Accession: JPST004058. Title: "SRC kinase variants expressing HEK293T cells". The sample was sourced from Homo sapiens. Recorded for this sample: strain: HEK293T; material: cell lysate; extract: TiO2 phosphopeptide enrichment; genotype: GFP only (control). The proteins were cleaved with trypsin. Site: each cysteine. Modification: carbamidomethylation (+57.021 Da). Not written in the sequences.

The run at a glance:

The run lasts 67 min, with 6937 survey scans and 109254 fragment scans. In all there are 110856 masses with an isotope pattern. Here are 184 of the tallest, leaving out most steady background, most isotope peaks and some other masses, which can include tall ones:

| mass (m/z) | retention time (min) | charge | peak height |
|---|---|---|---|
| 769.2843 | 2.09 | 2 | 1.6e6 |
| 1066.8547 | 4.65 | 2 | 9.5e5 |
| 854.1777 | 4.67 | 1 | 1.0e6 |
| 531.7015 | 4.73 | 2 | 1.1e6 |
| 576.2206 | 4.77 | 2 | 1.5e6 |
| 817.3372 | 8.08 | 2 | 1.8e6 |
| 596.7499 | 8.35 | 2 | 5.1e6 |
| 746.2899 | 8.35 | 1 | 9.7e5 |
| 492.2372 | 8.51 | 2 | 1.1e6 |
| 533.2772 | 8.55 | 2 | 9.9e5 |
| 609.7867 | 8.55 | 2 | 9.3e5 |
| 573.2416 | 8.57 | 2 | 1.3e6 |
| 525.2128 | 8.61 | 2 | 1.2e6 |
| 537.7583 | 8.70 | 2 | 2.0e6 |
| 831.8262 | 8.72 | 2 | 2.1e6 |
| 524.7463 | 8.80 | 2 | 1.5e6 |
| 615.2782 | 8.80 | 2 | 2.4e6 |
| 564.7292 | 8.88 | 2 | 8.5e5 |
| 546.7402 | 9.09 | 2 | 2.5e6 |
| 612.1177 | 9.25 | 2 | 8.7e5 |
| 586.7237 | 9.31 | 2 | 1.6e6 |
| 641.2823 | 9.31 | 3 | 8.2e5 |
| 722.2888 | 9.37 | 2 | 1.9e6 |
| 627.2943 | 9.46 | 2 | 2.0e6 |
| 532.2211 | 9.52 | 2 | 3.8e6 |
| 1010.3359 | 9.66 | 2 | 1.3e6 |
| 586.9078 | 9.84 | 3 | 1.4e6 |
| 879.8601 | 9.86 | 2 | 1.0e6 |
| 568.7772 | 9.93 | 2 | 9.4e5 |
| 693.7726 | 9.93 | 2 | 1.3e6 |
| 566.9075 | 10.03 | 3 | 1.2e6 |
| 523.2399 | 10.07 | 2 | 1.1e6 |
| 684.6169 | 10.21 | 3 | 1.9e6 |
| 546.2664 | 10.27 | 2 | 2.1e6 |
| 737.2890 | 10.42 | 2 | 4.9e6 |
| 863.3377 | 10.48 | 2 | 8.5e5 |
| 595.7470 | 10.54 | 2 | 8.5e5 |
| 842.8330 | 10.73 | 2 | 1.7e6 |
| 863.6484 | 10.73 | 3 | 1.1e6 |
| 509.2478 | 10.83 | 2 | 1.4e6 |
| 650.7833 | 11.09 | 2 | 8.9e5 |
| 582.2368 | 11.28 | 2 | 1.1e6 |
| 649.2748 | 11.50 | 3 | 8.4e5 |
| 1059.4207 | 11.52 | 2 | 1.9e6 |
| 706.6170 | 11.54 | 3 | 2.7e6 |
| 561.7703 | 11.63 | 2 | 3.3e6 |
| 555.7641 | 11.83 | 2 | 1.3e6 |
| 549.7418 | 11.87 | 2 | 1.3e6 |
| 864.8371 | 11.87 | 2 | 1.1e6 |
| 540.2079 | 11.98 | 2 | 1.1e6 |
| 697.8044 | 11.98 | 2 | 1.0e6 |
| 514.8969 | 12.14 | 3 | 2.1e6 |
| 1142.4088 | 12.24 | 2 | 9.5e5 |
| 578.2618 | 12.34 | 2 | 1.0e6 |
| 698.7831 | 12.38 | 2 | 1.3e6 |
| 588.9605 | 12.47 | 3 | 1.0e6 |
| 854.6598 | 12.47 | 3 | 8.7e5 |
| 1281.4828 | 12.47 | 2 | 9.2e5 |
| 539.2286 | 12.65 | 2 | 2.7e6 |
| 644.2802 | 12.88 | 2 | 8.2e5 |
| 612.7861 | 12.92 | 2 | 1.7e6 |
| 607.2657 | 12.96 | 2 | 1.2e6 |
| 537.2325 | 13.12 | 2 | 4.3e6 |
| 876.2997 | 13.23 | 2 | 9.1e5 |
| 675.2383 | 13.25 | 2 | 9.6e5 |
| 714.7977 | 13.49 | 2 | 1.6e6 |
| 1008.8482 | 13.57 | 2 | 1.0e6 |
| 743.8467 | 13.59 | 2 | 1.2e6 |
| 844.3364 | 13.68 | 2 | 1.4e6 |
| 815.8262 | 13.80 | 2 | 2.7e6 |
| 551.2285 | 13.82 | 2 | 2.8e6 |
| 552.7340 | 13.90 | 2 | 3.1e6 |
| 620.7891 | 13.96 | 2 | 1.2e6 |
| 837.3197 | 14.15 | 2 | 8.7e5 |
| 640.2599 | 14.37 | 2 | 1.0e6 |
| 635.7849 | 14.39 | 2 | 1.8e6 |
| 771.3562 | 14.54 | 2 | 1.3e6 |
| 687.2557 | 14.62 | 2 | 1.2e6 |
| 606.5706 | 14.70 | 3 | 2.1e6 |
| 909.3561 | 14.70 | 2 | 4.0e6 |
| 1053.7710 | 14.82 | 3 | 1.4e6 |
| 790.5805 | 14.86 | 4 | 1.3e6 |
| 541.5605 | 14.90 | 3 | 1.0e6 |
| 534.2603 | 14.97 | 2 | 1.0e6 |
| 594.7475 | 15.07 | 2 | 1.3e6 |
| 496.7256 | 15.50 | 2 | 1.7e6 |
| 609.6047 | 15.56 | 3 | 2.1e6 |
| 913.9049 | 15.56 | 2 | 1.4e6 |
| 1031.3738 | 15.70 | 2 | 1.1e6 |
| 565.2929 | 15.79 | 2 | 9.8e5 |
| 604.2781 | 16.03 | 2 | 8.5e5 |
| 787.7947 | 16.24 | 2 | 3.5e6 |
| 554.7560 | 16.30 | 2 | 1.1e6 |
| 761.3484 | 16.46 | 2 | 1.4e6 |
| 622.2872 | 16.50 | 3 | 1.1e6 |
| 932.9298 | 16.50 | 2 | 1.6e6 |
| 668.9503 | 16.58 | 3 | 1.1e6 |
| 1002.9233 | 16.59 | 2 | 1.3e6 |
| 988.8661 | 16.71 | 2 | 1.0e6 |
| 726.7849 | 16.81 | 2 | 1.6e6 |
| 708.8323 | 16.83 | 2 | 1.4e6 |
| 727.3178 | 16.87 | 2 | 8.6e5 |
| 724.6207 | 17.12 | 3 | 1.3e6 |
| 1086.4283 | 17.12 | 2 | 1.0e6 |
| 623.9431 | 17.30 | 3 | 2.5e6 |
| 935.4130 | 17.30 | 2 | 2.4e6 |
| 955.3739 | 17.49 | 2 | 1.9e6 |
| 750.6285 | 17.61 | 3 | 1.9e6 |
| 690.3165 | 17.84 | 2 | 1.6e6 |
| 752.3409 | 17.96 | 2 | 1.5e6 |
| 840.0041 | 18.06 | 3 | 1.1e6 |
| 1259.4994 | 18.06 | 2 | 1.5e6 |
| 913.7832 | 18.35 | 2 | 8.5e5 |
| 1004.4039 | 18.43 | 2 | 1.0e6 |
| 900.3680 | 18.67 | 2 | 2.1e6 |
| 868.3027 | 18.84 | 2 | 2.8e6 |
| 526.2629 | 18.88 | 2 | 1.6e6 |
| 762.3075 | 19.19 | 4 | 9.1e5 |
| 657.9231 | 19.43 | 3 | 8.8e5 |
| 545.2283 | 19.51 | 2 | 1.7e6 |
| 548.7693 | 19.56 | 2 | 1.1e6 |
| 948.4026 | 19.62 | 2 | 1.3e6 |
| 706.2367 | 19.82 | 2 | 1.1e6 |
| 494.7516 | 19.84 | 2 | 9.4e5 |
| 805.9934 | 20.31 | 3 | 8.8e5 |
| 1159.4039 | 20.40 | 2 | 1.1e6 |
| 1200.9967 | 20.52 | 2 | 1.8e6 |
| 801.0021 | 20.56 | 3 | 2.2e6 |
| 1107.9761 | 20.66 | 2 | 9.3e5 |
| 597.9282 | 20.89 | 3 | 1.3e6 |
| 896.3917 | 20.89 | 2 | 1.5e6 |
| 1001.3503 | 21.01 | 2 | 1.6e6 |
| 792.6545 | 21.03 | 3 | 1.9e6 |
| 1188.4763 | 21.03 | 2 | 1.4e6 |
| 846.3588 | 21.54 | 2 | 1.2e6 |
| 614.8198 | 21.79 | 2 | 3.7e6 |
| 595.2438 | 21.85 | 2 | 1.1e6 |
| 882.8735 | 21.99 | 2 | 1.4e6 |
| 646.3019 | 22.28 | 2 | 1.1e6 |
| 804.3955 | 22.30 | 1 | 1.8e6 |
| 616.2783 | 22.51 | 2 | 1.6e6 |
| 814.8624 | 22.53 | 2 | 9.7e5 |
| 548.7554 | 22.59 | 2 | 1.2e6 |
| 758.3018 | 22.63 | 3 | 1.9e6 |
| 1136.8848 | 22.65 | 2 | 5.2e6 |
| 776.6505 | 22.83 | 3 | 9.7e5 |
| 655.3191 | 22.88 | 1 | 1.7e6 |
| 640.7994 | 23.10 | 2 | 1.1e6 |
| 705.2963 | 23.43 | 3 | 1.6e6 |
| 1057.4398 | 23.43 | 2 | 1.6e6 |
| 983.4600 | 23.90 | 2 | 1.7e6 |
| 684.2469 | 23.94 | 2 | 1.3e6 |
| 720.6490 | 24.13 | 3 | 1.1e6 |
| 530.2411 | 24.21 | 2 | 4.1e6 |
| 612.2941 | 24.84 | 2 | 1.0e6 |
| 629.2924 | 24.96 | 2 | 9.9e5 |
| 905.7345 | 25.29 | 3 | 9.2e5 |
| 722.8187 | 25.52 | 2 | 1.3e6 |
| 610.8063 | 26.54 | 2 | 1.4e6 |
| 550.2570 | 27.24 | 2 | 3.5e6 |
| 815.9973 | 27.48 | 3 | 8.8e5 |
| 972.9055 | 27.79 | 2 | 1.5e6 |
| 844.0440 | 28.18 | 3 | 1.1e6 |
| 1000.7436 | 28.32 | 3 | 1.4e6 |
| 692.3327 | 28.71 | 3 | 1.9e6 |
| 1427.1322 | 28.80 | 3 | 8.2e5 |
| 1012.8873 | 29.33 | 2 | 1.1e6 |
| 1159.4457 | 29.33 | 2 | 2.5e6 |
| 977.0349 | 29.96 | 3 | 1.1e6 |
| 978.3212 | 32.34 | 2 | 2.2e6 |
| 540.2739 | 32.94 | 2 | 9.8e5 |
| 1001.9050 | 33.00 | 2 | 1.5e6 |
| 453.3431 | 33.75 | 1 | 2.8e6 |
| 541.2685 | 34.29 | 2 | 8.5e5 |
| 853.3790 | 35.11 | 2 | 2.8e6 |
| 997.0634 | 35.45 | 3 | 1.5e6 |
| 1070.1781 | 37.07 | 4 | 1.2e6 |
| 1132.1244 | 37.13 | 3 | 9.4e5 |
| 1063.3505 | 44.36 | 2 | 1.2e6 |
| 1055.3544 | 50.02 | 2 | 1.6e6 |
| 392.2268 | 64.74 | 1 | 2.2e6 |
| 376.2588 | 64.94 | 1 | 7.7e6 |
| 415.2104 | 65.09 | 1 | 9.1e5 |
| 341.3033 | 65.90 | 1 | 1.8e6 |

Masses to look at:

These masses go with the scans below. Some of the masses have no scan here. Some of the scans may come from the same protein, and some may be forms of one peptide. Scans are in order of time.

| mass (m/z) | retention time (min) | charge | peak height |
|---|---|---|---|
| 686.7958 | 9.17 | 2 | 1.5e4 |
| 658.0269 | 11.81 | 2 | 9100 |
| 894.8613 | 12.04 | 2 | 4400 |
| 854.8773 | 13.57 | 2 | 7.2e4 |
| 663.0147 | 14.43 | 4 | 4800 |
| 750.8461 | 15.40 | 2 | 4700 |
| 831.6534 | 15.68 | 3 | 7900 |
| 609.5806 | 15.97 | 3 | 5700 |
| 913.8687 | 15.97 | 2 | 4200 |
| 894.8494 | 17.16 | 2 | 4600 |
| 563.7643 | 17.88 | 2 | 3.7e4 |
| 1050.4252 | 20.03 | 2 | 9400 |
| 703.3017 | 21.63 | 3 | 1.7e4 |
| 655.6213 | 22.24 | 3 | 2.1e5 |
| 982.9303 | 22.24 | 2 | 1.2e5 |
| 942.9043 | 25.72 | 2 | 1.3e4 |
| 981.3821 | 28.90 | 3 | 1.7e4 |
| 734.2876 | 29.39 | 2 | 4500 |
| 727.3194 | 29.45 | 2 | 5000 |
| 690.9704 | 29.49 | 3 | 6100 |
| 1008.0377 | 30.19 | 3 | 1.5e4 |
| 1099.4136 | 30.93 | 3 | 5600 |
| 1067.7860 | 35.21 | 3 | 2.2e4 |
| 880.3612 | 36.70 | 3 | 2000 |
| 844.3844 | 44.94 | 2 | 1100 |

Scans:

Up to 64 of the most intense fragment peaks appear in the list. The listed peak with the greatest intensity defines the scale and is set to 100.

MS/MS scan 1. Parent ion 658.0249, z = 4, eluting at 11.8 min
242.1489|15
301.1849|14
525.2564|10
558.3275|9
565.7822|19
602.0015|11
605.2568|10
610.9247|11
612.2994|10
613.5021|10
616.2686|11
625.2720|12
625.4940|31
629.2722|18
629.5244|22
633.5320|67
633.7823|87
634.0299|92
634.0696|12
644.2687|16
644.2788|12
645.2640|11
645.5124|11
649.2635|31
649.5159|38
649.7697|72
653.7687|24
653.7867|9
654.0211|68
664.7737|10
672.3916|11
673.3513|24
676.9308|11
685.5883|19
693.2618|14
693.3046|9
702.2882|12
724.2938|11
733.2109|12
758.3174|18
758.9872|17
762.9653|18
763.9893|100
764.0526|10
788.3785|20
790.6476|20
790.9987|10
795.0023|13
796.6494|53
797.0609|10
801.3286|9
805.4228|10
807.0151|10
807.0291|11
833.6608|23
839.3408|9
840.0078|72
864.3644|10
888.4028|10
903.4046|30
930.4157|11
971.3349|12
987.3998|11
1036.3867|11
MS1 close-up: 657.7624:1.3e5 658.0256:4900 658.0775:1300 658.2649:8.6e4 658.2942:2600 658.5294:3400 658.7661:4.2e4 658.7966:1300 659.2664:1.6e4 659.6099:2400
Candidate: LQT(+79.97)DEEREKN(+0.98)GSEEDDDEKPGK (prob. 70%); or LQTDEEREKNGS(+79.97)EEDDDEKPGK via the M+1 peak (prob. 20%); or other (prob. 10%)
Matched peaks (first sequence): 301.1849 y3+, 558.3275 y5+, 673.3513 y6+, 788.3785 y7+, 903.4046 y8+, 796.6494 y20+++, 839.3408 y21+++, 242.1489 b2+, 605.2568 b9++, 1036.3867 b17++, 644.2687 y12-H2O++, 702.2882 y13-NH3++, 987.3998 b17-H3PO4++, 633.5320 p-H3PO4++++, 653.7687 p-NH3++++, 633.7823 p-H3PO4++++ isotope, 634.0299 p-H3PO4++++ 2nd isotope, 654.0211 p-NH3++++ isotope

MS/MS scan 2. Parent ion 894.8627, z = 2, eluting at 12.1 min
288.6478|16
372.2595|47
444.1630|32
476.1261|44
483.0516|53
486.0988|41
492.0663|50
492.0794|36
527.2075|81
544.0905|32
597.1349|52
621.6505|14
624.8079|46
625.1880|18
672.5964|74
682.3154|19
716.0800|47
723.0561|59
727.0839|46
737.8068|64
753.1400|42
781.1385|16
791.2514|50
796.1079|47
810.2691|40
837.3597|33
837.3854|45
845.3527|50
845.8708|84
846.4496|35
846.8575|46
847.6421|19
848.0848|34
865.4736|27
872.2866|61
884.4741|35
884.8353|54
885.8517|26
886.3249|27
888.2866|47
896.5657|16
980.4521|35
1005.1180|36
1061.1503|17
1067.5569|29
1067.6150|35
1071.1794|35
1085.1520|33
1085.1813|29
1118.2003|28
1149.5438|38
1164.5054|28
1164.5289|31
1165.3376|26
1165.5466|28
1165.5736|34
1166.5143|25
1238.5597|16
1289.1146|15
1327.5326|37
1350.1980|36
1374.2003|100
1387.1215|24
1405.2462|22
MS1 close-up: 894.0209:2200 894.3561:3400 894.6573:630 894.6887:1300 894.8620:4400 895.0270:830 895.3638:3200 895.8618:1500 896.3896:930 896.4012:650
Candidate: AEDGAT(+79.97)PSPSNET(+79.97)PKK (prob. 85%); or other (prob. 15%)
Matched peaks: 372.2595 y3+, 682.3154 y5+, 980.4521 y8+, 1164.5289 y10+, 625.1880 b6+, 1327.5326 y11-H2O+, 527.2075 b6-H3PO4+, 791.2514 b8-H2O+, 845.8708 p-H3PO4++, 885.8517 p-H2O++

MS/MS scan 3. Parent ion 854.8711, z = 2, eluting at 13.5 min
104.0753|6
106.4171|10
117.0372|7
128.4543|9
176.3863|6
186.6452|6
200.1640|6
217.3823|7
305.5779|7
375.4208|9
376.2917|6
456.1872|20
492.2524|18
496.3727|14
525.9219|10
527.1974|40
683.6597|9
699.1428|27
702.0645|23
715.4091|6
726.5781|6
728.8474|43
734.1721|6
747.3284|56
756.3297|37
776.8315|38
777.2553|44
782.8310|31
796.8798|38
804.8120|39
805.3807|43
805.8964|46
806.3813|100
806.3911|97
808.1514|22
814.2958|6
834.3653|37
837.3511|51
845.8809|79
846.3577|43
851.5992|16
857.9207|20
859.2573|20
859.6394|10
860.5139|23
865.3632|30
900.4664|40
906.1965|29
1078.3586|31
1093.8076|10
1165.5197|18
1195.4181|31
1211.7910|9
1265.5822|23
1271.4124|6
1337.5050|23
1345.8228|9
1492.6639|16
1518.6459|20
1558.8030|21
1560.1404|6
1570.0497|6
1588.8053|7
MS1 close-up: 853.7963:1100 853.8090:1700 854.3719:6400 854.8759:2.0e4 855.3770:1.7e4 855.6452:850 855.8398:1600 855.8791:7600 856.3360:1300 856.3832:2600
Candidate: AEDGATPS(+79.97)PSNETPKK (prob. 35%); or AEDGAT(+79.97)PSPSNETPKK (prob. 20%); or other (prob. 45%)
Matched peaks (first sequence): 900.4664 y8+, 1265.5822 y11+, 1337.5050 b13+, 805.8964 p-H3PO4++, 845.8809 p-H2O++, 846.3577 p-NH3++

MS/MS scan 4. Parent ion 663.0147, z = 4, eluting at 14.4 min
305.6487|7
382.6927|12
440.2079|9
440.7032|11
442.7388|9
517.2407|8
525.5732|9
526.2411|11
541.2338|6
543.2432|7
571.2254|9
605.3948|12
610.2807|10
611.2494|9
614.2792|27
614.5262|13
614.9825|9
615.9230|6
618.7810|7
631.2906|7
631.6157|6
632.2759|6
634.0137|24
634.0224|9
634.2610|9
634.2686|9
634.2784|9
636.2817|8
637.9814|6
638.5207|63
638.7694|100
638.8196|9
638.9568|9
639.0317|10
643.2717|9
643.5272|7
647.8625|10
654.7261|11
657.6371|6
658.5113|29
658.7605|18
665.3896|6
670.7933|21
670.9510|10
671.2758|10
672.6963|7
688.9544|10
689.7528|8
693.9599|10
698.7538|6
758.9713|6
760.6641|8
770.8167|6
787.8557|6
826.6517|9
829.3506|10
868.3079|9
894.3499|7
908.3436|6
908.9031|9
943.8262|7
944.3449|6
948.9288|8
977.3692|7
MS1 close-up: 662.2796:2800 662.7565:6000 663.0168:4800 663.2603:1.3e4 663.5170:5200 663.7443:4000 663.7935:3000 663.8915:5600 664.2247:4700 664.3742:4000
Candidate: REGES(+79.97)PTAS(+79.97)PHSSATDDLHHSDR (prob. 80%); or REGES(+79.97)PT(+79.97)ASPHSSATDDLHHSDR (prob. 5%); or other (prob. 15%)
Matched peaks (first sequence): 382.6927 y6++, 440.2079 y7++, 670.7933 y12++, 787.8557 y14++, 525.5732 y14+++, 670.9510 y18+++, 908.3436 b8+, 698.7538 b12++, 634.2686 y5-NH3+, 541.2338 b5-H3PO4+, 977.3692 b9-H3PO4+, 689.7528 b12-H2O++, 894.3499 b17-H3PO4++, 638.5207 p-H3PO4++++, 658.5113 p-H2O++++, 658.7605 p-NH3++++, 638.7694 p-H3PO4++++ isotope

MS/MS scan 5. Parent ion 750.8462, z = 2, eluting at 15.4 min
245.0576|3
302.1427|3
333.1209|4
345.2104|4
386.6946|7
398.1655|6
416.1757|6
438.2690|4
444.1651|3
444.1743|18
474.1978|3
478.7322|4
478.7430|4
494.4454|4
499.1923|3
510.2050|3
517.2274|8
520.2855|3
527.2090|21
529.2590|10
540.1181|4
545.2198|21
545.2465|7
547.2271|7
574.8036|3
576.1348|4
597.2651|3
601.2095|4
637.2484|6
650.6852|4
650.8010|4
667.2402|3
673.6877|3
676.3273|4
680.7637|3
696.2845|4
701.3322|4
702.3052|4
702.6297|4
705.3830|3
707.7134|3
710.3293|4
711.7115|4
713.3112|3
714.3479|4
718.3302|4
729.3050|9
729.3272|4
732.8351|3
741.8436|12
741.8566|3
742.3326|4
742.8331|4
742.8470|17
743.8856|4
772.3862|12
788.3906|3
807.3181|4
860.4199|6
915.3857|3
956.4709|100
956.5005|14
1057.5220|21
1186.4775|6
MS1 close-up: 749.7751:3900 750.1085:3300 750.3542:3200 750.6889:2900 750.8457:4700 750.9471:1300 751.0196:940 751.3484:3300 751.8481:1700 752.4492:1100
Candidate: AEDGATPSPSNETPK (prob. 90%)
Matched peaks: 345.2104 y3+, 772.3862 y7+, 386.6946 y7++, 956.4709 y9+, 478.7430 y9++, 1057.5220 y10+, 529.2590 y10++, 650.8010 y13++, 444.1743 b5+, 545.2198 b6+, 729.3050 b8+, 527.2090 b6-H2O+, 416.1757 a5+, 517.2274 a6+, 741.8436 p-H2O++, 742.3326 p-NH3++, 742.8331 p-NH3++ isotope

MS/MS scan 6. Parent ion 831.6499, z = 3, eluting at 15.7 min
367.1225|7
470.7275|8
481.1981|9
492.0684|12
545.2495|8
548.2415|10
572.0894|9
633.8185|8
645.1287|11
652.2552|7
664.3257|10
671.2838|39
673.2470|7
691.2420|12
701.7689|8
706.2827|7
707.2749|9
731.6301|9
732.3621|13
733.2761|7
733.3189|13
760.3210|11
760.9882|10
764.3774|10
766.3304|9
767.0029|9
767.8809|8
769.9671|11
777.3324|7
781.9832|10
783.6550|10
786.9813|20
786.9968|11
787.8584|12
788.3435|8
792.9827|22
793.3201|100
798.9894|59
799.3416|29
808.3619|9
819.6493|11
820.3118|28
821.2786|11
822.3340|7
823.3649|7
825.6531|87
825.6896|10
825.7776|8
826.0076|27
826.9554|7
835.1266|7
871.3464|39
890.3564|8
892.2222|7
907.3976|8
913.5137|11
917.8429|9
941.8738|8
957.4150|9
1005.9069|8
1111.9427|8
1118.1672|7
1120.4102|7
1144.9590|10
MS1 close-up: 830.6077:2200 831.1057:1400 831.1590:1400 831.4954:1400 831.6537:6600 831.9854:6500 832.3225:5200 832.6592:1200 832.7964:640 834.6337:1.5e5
Candidate: EGES(+79.97)PTAS(+79.97)PHSSATDDLHHSDR (prob. 50%); or other (prob. 50%)
Matched peaks: 764.3774 y6+, 548.2415 y9++, 871.3464 y15++, 1005.9069 y18++, 798.9894 p-H3PO4+++

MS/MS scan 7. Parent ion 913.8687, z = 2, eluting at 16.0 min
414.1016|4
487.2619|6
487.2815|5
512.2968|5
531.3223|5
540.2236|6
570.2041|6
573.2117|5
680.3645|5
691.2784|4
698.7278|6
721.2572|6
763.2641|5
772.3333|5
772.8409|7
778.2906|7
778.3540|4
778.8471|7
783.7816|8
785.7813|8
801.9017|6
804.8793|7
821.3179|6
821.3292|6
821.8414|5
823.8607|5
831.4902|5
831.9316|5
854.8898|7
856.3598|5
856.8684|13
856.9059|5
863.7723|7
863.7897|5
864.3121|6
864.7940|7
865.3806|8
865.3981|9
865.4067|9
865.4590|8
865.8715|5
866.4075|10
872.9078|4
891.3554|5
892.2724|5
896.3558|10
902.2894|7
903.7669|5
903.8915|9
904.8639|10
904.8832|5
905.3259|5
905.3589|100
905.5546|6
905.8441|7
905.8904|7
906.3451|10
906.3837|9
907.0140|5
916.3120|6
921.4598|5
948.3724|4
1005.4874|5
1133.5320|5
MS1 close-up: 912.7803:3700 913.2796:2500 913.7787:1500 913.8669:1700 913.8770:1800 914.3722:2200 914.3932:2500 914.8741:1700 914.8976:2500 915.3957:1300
Candidate: QGPPCS(+79.97)DSEEEVERK (prob. 85%); or other (prob. 15%)
Matched peaks: 531.3223 y4+, 1005.4874 y8+, 821.3292 y13++, 540.2236 b5+, 772.3333 y13-H3PO4++, 904.8639 p-H2O++, 905.3589 p-NH3++, 772.8409 y13-H3PO4++ isotope

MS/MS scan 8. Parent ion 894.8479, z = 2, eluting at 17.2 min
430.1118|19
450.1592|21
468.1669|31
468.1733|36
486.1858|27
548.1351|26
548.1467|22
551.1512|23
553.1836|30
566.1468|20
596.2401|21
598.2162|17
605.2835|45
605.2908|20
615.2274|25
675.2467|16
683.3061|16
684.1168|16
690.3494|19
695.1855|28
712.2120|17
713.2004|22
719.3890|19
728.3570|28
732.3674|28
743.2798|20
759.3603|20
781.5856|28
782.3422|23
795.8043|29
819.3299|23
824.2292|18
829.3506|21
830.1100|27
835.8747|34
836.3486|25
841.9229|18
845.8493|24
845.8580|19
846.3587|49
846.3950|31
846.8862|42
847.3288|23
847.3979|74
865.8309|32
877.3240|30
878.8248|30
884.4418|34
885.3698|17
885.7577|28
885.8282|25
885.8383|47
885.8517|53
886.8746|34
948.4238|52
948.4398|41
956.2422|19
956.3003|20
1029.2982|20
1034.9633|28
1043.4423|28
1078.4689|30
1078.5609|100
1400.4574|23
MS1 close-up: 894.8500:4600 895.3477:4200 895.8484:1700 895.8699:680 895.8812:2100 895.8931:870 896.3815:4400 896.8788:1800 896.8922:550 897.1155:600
Candidate: QAS(+79.97)DTEEDDITDNQK (prob. 50%); or QASDT(+79.97)EEDDITDNQK (prob. 35%)
Matched peaks (first sequence): 605.2908 y5+, 948.4238 y8+, 712.2120 b6+, 956.3003 b8+, 1400.4574 b12+, 566.1468 b5-NH3+, 695.1855 b6-NH3+, 743.2798 b7-H3PO4+, 824.2292 b7-NH3+, 845.8580 p-H3PO4++, 885.8383 p-H2O++

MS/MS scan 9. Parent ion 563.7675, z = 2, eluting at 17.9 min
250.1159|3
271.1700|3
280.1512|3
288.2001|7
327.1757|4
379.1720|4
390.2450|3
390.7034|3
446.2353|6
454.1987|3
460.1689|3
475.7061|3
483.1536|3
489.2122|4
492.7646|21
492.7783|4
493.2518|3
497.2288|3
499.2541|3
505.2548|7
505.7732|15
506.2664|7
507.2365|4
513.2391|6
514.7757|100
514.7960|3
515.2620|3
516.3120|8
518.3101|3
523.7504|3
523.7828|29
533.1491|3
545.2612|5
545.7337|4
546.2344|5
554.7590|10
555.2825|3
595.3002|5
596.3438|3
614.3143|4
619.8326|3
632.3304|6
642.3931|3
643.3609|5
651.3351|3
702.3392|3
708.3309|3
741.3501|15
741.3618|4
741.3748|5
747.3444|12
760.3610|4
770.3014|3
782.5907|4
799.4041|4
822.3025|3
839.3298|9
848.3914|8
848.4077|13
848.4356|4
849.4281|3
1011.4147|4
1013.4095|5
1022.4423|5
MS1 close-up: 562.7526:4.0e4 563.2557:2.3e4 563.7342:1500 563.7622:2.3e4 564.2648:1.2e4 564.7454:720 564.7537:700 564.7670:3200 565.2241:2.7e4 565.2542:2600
Candidate: RTS(+79.97)ADVEIR (prob. 60%); or RT(+79.97)SADVEIR (prob. 30%)
Matched peaks (first sequence): 288.2001 y2+, 516.3120 y4+, 839.3298 b7+, 614.3143 y5-NH3+, 327.1757 b3-H3PO4+, 513.2391 b5-H3PO4+, 741.3501 b7-H3PO4+, 822.3025 b7-NH3+, 514.7757 p-H3PO4++, 554.7590 p-H2O++

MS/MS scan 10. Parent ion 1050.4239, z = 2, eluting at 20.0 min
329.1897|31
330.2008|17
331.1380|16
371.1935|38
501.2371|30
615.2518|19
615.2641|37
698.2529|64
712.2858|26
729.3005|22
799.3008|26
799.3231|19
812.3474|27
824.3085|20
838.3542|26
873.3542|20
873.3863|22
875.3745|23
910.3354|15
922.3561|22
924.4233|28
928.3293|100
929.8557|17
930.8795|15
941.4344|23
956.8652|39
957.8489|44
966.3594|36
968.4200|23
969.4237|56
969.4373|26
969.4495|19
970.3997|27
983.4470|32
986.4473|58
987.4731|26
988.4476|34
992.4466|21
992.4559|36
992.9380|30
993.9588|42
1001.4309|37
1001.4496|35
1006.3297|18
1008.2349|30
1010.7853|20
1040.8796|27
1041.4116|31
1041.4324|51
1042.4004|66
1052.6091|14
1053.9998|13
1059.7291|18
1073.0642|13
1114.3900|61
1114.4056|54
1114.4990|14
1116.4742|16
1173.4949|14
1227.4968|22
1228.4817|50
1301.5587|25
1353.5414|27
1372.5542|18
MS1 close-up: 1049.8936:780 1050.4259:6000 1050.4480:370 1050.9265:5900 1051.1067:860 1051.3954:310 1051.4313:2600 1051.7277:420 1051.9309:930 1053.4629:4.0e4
Candidate: AVAEEDNGSIGEETDSS(+79.97)PGR (prob. 85%); or AVAEEDNGSIGEETDS(+79.97)SPGR (prob. 10%)
Matched peaks (first sequence): 329.1897 y3+, 698.2529 y6+, 799.3008 y7+, 928.3293 y8+, 1114.4056 y10+, 1227.4968 y11+, 929.8557 y17++, 371.1935 b4+, 615.2641 b6+, 729.3005 b7+, 873.3542 b9+, 986.4473 b10+, 1301.5587 b13+, 910.3354 y8-H2O+, 1353.5414 y13-H2O+, 956.8652 y18-NH3++, 712.2858 b7-NH3+, 968.4200 b10-H2O+, 969.4237 b10-NH3+, 1001.4309 p-H3PO4++, 1041.4116 p-H2O++

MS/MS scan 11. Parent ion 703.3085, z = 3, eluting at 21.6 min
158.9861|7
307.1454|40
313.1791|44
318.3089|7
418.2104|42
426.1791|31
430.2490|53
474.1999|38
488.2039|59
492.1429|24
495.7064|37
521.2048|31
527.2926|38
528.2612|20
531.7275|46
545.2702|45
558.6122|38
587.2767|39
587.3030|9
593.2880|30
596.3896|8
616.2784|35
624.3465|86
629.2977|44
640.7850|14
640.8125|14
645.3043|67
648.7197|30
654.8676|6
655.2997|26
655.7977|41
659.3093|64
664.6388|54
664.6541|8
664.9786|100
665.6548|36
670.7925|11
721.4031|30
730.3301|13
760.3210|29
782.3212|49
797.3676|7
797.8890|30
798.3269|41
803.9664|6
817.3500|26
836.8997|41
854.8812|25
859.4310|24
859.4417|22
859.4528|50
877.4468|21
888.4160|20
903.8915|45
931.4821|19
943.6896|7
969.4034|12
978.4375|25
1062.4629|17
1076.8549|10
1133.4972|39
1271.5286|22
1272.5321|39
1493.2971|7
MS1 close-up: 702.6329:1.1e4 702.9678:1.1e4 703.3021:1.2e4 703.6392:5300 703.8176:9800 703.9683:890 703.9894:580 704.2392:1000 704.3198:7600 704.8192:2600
Candidate: AGSSPCLGSSSAASS(+79.97)PPPPASR (prob. 85%); or AGSSPCLGSSSAAS(+79.97)SPPPPASR (prob. 5%)
Matched peaks (first sequence): 430.2490 y4+, 527.2926 y5+, 624.3465 y6+, 721.4031 y7+, 888.4160 y8+, 854.8812 y17++, 730.3301 b8+, 817.3500 b9+, 1062.4629 b12+, 1133.4972 b13+, 877.4468 y9-H3PO4+, 640.8125 y14-H3PO4++, 655.2997 b7-H2O+

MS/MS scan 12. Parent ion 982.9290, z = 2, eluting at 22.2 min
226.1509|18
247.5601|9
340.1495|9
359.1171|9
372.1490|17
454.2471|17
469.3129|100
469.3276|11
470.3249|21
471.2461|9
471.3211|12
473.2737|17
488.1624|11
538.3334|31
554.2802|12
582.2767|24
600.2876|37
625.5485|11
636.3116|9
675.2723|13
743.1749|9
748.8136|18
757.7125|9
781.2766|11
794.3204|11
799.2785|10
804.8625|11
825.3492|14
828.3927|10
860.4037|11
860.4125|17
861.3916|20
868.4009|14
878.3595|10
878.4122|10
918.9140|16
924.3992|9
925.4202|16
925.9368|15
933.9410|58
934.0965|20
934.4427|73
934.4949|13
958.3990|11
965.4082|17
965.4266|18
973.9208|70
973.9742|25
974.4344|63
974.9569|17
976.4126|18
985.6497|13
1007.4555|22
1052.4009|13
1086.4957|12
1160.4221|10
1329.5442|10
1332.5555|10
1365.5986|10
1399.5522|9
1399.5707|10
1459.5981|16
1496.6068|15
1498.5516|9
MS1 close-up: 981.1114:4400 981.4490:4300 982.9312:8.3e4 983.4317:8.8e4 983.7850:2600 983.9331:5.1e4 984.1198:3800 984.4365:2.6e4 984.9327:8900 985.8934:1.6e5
Candidate: EDILENEDEQNS(+79.97)PPKK (prob. 90%)
Matched peaks: 469.3129 y4+, 636.3116 y5+, 878.4122 y7+, 1007.4555 y8+, 471.2461 b4+, 600.2876 b5+, 958.3990 b8+, 1329.5442 b11+, 538.3334 y5-H3PO4+, 860.4037 y7-H2O+, 861.3916 y7-NH3+, 340.1495 b3-H2O+, 582.2767 b5-H2O+, 933.9410 p-H3PO4++, 973.9208 p-H2O++, 359.1171 internal NED, 372.1490 internal EQN, 488.1624 internal ENED, 934.4427 p-H3PO4++ isotope

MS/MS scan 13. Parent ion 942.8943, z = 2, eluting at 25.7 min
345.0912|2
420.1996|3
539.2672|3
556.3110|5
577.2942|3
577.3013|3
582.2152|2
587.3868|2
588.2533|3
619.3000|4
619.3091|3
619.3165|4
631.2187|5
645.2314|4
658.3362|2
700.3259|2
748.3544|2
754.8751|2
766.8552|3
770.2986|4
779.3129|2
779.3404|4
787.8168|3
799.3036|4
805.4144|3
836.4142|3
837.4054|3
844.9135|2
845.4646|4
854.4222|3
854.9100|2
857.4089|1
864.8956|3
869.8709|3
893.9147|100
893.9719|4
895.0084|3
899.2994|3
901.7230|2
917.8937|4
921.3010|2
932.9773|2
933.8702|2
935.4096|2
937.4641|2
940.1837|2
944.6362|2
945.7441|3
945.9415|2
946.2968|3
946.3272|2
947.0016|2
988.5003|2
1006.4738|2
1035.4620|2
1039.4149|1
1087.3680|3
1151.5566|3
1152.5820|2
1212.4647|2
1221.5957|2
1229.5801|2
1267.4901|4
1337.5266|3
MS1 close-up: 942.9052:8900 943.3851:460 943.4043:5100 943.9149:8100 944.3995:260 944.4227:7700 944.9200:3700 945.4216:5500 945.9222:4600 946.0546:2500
Candidate: S(+79.97)VSRGS(+79.97)YQLQAQMNR (prob. 40%); or S(+79.97)VS(+79.97)RGSYQLQAQMNR (prob. 20%); or SVS(+79.97)RGS(+79.97)YQLQAQMNR (prob. 20%); or other (prob. 20%)
Matched peaks (first sequence): 420.1996 y3+, 619.3000 y5+, 988.5003 y8+, 1151.5566 y9+, 1337.5266 b11+, 799.3036 b7-H3PO4+, 893.9147 p-H3PO4++

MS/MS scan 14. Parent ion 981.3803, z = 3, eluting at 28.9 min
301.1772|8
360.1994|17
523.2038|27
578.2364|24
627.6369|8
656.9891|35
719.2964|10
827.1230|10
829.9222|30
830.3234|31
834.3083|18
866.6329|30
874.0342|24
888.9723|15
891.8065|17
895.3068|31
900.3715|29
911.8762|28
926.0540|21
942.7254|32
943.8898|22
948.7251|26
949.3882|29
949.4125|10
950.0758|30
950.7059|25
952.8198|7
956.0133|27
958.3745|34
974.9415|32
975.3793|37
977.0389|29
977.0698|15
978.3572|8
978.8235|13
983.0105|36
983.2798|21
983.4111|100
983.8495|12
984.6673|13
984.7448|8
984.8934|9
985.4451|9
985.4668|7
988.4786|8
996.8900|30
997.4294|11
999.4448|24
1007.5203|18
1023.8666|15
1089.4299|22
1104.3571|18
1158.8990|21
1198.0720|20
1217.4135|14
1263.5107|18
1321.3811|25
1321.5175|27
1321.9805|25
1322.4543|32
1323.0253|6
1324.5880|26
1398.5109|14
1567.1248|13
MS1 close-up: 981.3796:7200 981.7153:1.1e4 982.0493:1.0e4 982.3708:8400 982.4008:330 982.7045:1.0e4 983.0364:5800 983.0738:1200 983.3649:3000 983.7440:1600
Candidate: GRLDSSEMDHS(+79.97)ENEDYTMSS(+79.97)PLPGK (prob. 35%); or GRLDSSEMDHSENEDY(+79.97)TMSS(+79.97)PLPGK (prob. 15%); or GRLDSSEMDHS(+79.97)ENEDYTMS(+79.97)SPLPGK (prob. 15%); or other (prob. 35%)
Matched peaks (first sequence): 997.4294 y9+, 834.3083 b14++, 891.8065 b15++, 1023.8666 b17++, 1398.5109 b24++, 984.8934 y17-H3PO4++, 948.7251 p-H3PO4+++, 975.3793 p-H2O+++

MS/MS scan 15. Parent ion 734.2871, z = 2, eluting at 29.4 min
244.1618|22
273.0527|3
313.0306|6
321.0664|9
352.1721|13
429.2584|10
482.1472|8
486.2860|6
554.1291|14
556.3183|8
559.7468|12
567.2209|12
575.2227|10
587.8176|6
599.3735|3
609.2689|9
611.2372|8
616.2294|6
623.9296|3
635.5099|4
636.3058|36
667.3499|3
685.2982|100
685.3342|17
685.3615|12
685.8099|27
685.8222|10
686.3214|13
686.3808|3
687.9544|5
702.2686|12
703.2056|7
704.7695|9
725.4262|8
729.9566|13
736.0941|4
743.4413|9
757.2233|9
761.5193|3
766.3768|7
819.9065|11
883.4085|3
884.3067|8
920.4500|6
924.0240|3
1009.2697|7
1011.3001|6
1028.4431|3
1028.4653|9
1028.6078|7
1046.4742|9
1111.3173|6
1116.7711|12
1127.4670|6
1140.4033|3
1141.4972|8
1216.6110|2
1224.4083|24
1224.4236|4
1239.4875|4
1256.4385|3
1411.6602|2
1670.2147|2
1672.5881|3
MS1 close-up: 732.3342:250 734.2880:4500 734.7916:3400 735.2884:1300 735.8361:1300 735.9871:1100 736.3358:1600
Candidate: RGS(+79.97)S(+79.97)PGS(+79.97)LEIPK (prob. 95%)
Matched peaks: 244.1618 y2+, 486.2860 y4+, 599.3735 y5+, 766.3768 y6+, 920.4500 y8+, 1111.3173 b9+, 1224.4083 b10+, 725.4262 y7-H3PO4+, 884.3067 b8-H3PO4+, 685.2982 p-H3PO4++

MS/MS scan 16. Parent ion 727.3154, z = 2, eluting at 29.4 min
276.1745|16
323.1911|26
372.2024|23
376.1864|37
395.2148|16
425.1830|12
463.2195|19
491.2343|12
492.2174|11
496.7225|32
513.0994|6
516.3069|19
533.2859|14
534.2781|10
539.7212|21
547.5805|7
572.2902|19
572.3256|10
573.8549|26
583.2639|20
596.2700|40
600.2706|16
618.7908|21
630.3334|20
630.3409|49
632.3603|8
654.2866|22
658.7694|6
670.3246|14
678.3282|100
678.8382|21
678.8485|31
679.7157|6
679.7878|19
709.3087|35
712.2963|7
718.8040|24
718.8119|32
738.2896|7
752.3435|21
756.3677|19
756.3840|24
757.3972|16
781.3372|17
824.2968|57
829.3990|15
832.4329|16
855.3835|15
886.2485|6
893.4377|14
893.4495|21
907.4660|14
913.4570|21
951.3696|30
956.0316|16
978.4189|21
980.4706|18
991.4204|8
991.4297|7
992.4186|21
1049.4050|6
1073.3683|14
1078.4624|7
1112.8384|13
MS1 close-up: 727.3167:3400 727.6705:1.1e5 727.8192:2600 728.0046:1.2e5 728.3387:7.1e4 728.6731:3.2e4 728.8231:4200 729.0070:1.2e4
Candidate: FDLSHGS(+79.97)PQMVR (prob. 99%)
Matched peaks: 533.2859 y4+, 630.3409 y5+, 991.4204 y8+, 1078.4624 y9+, 539.7212 y9++, 596.2700 y10++, 376.1864 b3+, 463.2195 b4+, 600.2706 b5+, 824.2968 b7+, 1049.4050 b9+, 756.3840 y7-H3PO4+, 893.4377 y8-H3PO4+, 980.4706 y9-H3PO4+, 678.3282 p-H3PO4++, 718.8040 p-NH3++

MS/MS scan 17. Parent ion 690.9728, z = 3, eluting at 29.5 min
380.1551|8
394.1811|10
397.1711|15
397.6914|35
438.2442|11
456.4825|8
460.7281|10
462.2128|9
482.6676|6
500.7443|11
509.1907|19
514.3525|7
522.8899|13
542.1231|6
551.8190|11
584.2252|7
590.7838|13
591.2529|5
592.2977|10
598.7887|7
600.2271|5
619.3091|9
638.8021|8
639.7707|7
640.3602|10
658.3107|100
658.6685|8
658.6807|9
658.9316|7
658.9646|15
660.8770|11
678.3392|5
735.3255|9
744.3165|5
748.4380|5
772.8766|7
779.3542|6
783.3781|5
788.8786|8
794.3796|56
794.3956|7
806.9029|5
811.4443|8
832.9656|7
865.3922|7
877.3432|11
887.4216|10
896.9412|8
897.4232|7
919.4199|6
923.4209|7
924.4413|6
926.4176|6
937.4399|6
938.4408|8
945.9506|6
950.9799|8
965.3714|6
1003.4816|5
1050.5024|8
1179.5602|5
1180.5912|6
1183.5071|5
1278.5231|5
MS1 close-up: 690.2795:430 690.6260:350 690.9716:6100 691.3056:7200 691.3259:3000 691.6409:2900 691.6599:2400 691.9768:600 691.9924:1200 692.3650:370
Candidate: T(+79.97)PTDPGLDSALEPSGDPHGK (prob. 80%); or TPT(+79.97)DPGLDSALEPSGDPHGK (prob. 10%)
Matched peaks (first sequence): 438.2442 y4+, 794.3796 y8+, 397.6914 y8++, 923.4209 y9+, 462.2128 y9++, 788.8786 y16++, 877.3432 b8+, 397.1711 b4-H3PO4+, 779.3542 b8-H3PO4+, 1050.5024 b11-H3PO4+, 1179.5602 b12-H3PO4+, 658.3107 p-H3PO4+++, 591.2529 internal PSGDPH

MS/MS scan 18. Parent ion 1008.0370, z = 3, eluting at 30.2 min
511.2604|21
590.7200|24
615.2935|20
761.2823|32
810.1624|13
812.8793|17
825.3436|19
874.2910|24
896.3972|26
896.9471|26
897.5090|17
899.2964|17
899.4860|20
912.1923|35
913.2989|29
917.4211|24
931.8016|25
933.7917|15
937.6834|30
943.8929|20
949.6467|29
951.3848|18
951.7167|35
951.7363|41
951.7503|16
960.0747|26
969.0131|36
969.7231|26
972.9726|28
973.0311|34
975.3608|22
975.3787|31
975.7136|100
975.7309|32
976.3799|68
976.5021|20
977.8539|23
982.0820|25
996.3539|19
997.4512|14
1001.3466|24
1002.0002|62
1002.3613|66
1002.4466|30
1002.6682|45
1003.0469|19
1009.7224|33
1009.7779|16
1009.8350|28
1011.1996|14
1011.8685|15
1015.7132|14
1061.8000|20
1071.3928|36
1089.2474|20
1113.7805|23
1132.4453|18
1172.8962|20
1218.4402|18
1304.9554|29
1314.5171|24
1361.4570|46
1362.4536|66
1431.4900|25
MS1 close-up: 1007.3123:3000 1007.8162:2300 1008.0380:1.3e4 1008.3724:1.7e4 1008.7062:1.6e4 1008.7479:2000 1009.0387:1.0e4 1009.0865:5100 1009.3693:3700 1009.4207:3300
Candidate: GRLDS(+79.97)SEMDHS(+79.97)ENEDYTMSS(+79.97)PLPGK (prob. 20%); or GRLDSS(+79.97)EMDHS(+79.97)ENEDYTMSS(+79.97)PLPGK (prob. 15%); or other (prob. 65%)
Matched peaks (first sequence): 896.3972 y8+, 997.4512 y9+, 976.3799 y16++, 1071.3928 b9+, 874.2910 b14++, 931.8016 b15++, 1172.8962 b19++, 1361.4570 b22++, 511.2604 b5-H3PO4+, 975.3787 p-H3PO4+++, 1002.3613 p-NH3+++, 975.7136 p-H3PO4+++ isotope

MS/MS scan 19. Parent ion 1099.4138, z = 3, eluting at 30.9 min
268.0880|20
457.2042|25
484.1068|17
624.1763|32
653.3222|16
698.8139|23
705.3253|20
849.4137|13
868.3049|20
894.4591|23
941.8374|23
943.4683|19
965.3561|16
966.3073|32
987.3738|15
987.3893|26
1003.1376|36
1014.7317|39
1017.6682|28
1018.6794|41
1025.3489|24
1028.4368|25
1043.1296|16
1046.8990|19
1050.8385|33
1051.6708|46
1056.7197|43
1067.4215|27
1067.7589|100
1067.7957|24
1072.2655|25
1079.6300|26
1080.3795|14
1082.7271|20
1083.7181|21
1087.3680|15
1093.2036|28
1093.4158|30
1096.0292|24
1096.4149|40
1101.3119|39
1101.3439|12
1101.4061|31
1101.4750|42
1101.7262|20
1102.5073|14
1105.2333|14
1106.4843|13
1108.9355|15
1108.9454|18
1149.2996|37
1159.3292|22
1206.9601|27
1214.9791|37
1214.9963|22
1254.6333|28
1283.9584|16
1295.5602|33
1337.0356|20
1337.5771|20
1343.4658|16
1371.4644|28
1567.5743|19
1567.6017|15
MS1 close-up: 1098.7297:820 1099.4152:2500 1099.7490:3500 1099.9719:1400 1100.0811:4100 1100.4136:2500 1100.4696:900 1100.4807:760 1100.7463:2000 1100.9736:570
Candidate: CSSCEPFPDGATNNLSRSNSDES(+79.97)NFS(+79.97)EK (prob. 15%); or CSSCEPFPDGATNNLSRSNS(+79.97)DESNFS(+79.97)EK (prob. 10%); or CSSCEPFPDGATNNLSRSNS(+79.97)DES(+79.97)NFSEK (prob. 5%); or CSSCEPFPDGATNNLS(+79.97)RSNSDESNFS(+79.97)EK (prob. 5%); or other (prob. 65%)
Matched peaks (first sequence): 1108.9355 y19++, 1214.9791 y21++, 1337.0356 y23++, 624.1763 b5+, 868.3049 b7+, 965.3561 b8+, 1080.3795 b9+, 1093.4158 p-H2O+++

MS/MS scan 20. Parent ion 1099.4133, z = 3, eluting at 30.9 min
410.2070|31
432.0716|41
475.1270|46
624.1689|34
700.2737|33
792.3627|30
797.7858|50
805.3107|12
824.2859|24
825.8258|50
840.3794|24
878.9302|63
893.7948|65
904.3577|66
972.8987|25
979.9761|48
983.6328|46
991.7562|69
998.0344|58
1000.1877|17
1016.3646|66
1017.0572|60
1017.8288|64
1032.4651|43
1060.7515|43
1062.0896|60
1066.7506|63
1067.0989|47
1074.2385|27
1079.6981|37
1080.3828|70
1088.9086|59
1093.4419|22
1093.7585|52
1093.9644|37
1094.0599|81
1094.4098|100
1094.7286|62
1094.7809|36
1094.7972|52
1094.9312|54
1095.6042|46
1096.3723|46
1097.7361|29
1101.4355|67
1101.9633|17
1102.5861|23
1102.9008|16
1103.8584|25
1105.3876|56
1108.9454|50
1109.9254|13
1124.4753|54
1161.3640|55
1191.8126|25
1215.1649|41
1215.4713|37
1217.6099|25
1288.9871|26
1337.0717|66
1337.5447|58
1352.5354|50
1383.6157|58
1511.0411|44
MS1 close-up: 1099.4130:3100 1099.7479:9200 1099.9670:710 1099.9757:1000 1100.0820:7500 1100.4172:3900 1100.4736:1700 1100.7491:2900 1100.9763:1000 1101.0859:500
Candidate: CSSCEPFPDGATNNLSRS(+79.97)NS(+79.97)DESNFSEK (prob. 15%); or CSSCEPFPDGATNNLS(+79.97)RSNS(+79.97)DESNFSEK (prob. 15%); or CSSCEPFPDGATNNLS(+79.97)RS(+79.97)NSDESNFSEK (prob. 10%); or CSSCEPFPDGAT(+79.97)NNLSRSNS(+79.97)DESNFSEK (prob. 5%); or other (prob. 55%)
Matched peaks (first sequence): 840.3794 y7+, 1108.9454 y19++, 1017.0572 y26+++, 624.1689 b5+, 1080.3828 b9+, 1511.0411 b26++, 1105.3876 y9-NH3+, 1352.5354 y24-H3PO4++, 1066.7506 p-H3PO4+++, 1093.7585 p-NH3+++

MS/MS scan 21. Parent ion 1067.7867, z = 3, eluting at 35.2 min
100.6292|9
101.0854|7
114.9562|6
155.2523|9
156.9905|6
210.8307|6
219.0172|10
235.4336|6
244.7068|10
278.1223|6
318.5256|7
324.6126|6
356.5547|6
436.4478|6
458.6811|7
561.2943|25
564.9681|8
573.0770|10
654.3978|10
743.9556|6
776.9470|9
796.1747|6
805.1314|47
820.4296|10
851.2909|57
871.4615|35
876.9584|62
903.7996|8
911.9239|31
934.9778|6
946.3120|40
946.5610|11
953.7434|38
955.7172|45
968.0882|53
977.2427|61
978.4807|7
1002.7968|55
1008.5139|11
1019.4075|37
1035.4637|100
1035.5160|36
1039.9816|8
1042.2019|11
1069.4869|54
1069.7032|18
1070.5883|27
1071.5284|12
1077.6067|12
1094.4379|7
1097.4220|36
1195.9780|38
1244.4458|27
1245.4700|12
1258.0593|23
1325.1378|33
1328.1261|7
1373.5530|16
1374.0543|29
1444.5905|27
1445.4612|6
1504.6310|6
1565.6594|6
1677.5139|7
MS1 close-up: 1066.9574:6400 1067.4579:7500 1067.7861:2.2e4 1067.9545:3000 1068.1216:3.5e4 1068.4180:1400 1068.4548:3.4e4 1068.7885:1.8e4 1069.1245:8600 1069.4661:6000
Candidate: ALEAASLSQHPPSLCIS(+79.97)DS(+79.97)EEEEEERK (prob. 50%); or ALEAASLSQHPPS(+79.97)LCIS(+79.97)DSEEEEEERK (prob. 25%); or ALEAASLSQHPPS(+79.97)LCISDS(+79.97)EEEEEERK (prob. 15%)
Matched peaks (first sequence): 561.2943 y4+, 1097.4220 y17++, 1373.5530 y22++, 1444.5905 y24++, 1565.6594 y26++, 871.4615 b9+, 1008.5139 b10+, 1374.0543 y22++ isotope

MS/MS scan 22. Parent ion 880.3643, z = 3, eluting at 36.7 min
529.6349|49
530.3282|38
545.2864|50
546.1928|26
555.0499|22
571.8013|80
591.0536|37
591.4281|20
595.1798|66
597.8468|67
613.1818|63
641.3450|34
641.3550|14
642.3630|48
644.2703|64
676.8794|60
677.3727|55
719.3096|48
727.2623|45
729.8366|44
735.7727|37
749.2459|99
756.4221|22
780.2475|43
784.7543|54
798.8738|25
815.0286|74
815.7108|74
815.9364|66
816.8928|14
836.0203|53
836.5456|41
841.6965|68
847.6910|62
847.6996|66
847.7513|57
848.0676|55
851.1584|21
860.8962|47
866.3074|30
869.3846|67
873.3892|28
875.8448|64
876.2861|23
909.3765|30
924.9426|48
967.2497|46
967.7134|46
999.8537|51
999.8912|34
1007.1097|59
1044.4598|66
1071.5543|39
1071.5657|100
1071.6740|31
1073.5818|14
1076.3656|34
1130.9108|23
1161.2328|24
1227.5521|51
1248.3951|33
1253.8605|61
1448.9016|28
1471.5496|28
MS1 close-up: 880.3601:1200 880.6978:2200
Candidate: no reliable match

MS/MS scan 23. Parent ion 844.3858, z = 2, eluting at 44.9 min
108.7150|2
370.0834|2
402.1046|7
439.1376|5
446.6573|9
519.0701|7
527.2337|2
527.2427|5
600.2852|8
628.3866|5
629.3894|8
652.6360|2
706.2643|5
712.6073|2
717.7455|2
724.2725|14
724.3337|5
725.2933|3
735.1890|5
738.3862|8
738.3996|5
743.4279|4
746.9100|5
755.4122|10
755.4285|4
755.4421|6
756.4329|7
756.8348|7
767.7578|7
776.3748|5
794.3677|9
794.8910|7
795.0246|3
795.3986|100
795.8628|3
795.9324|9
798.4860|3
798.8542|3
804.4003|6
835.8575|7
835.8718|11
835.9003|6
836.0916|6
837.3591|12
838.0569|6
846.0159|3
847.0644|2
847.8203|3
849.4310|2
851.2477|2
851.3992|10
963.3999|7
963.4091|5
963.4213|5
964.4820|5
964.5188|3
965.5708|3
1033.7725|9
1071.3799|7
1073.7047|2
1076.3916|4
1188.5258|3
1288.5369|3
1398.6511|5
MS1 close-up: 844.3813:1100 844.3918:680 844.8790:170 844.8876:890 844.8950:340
Candidate: DRS(+79.97)WVIGS(+79.97)PEILR (prob. 99%)
Matched peaks: 794.3677 y6+, 851.3992 y7+, 964.4820 y8+, 439.1376 b3+, 724.2725 b5+, 837.3591 b6+, 776.3748 y6-H2O+, 965.5708 y9-H3PO4+, 527.2337 b4-H3PO4+, 706.2643 b5-H2O+, 963.4091 b8-H3PO4+, 795.3986 p-H3PO4++, 835.8718 p-NH3++

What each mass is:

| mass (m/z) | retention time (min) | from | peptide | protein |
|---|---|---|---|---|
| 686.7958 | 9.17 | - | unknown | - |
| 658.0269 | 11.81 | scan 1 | LQT(+79.97)DEEREKN(+0.98)GSEEDDDEKPGK (modification uncertain) | UBN2 |
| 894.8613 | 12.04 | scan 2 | AEDGAT(+79.97)PSPSNET(+79.97)PKK | MARCKS |
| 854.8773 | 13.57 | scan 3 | AEDGATPS(+79.97)PSNETPKK (only a guess) | MARCKS, if the peptide is right |
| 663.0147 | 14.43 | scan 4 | REGES(+79.97)PTAS(+79.97)PHSSATDDLHHSDR (site uncertain) | RNF220 |
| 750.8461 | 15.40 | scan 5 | AEDGATPSPSNETPK | MARCKS |
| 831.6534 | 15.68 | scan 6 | EGES(+79.97)PTAS(+79.97)PHSSATDDLHHSDR (uncertain) | RNF220, if the peptide is right |
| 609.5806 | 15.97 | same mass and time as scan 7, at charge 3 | QGPPCS(+79.97)DSEEEVERK | RRP8 |
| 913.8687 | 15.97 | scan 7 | QGPPCS(+79.97)DSEEEVERK | RRP8 |
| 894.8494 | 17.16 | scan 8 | QAS(+79.97)DTEEDDITDNQK (site uncertain) | UBN2 |
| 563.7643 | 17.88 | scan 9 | RTS(+79.97)ADVEIR (site uncertain) | SRCAP |
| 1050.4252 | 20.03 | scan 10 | AVAEEDNGSIGEETDSS(+79.97)PGR (site uncertain) | STIM1 |
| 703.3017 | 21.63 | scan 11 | AGSSPCLGSSSAASS(+79.97)PPPPASR (site uncertain) | SRCAP |
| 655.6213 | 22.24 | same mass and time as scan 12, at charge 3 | EDILENEDEQNS(+79.97)PPKK | PDS5B |
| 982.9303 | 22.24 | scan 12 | EDILENEDEQNS(+79.97)PPKK | PDS5B |
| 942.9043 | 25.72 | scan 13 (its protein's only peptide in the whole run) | S(+79.97)VSRGS(+79.97)YQLQAQMNR (site uncertain) | WDR13 (rests on one peptide) |
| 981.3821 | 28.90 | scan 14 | GRLDSSEMDHS(+79.97)ENEDYTMSS(+79.97)PLPGK (only a guess) | PDS5B, if the peptide is right |
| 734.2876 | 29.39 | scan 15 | RGS(+79.97)S(+79.97)PGS(+79.97)LEIPK | RALGAPA1 |
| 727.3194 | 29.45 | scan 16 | FDLSHGS(+79.97)PQMVR | KSR1 |
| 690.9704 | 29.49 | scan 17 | T(+79.97)PTDPGLDSALEPSGDPHGK (site uncertain) | CAMSAP1 |
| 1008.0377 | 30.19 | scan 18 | GRLDS(+79.97)SEMDHS(+79.97)ENEDYTMSS(+79.97)PLPGK (only a guess) | PDS5B, if the peptide is right |
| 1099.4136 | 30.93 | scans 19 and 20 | CSSCEPFPDGATNNLSRSNSDES(+79.97)NFS(+79.97)EK (only a guess) | BCL10, if the peptide is right |
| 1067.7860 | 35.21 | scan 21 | ALEAASLSQHPPSLCIS(+79.97)DS(+79.97)EEEEEERK (site uncertain) | RRP8 |
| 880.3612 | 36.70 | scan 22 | unknown | - |
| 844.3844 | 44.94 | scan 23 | DRS(+79.97)WVIGS(+79.97)PEILR | MAST2 |

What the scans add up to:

- Scans 1 and 8: 2 peptides of Ubinuclein-2 (UBN2, Q6ZU65). These scans cover residues 248-262 and 573-594 of its 1347 residues.
- Scans 2 and 5: 2 peptides of Myristoylated alanine-rich C-kinase substrate (MARCKS, P29966). These scans cover residues 138-153 of its 332 residues. Scan 3 may belong here too.
- Scans 7 and 21: 2 peptides of Ribosomal RNA-processing protein 8 (RRP8, O43159). These scans cover residues 46-72 and 99-113 of its 456 residues.
- Scans 9 and 11: 2 peptides of Helicase SRCAP (SRCAP, Q6ZRS2). These scans cover residues 260-281 and 2723-2731 of its 3230 residues.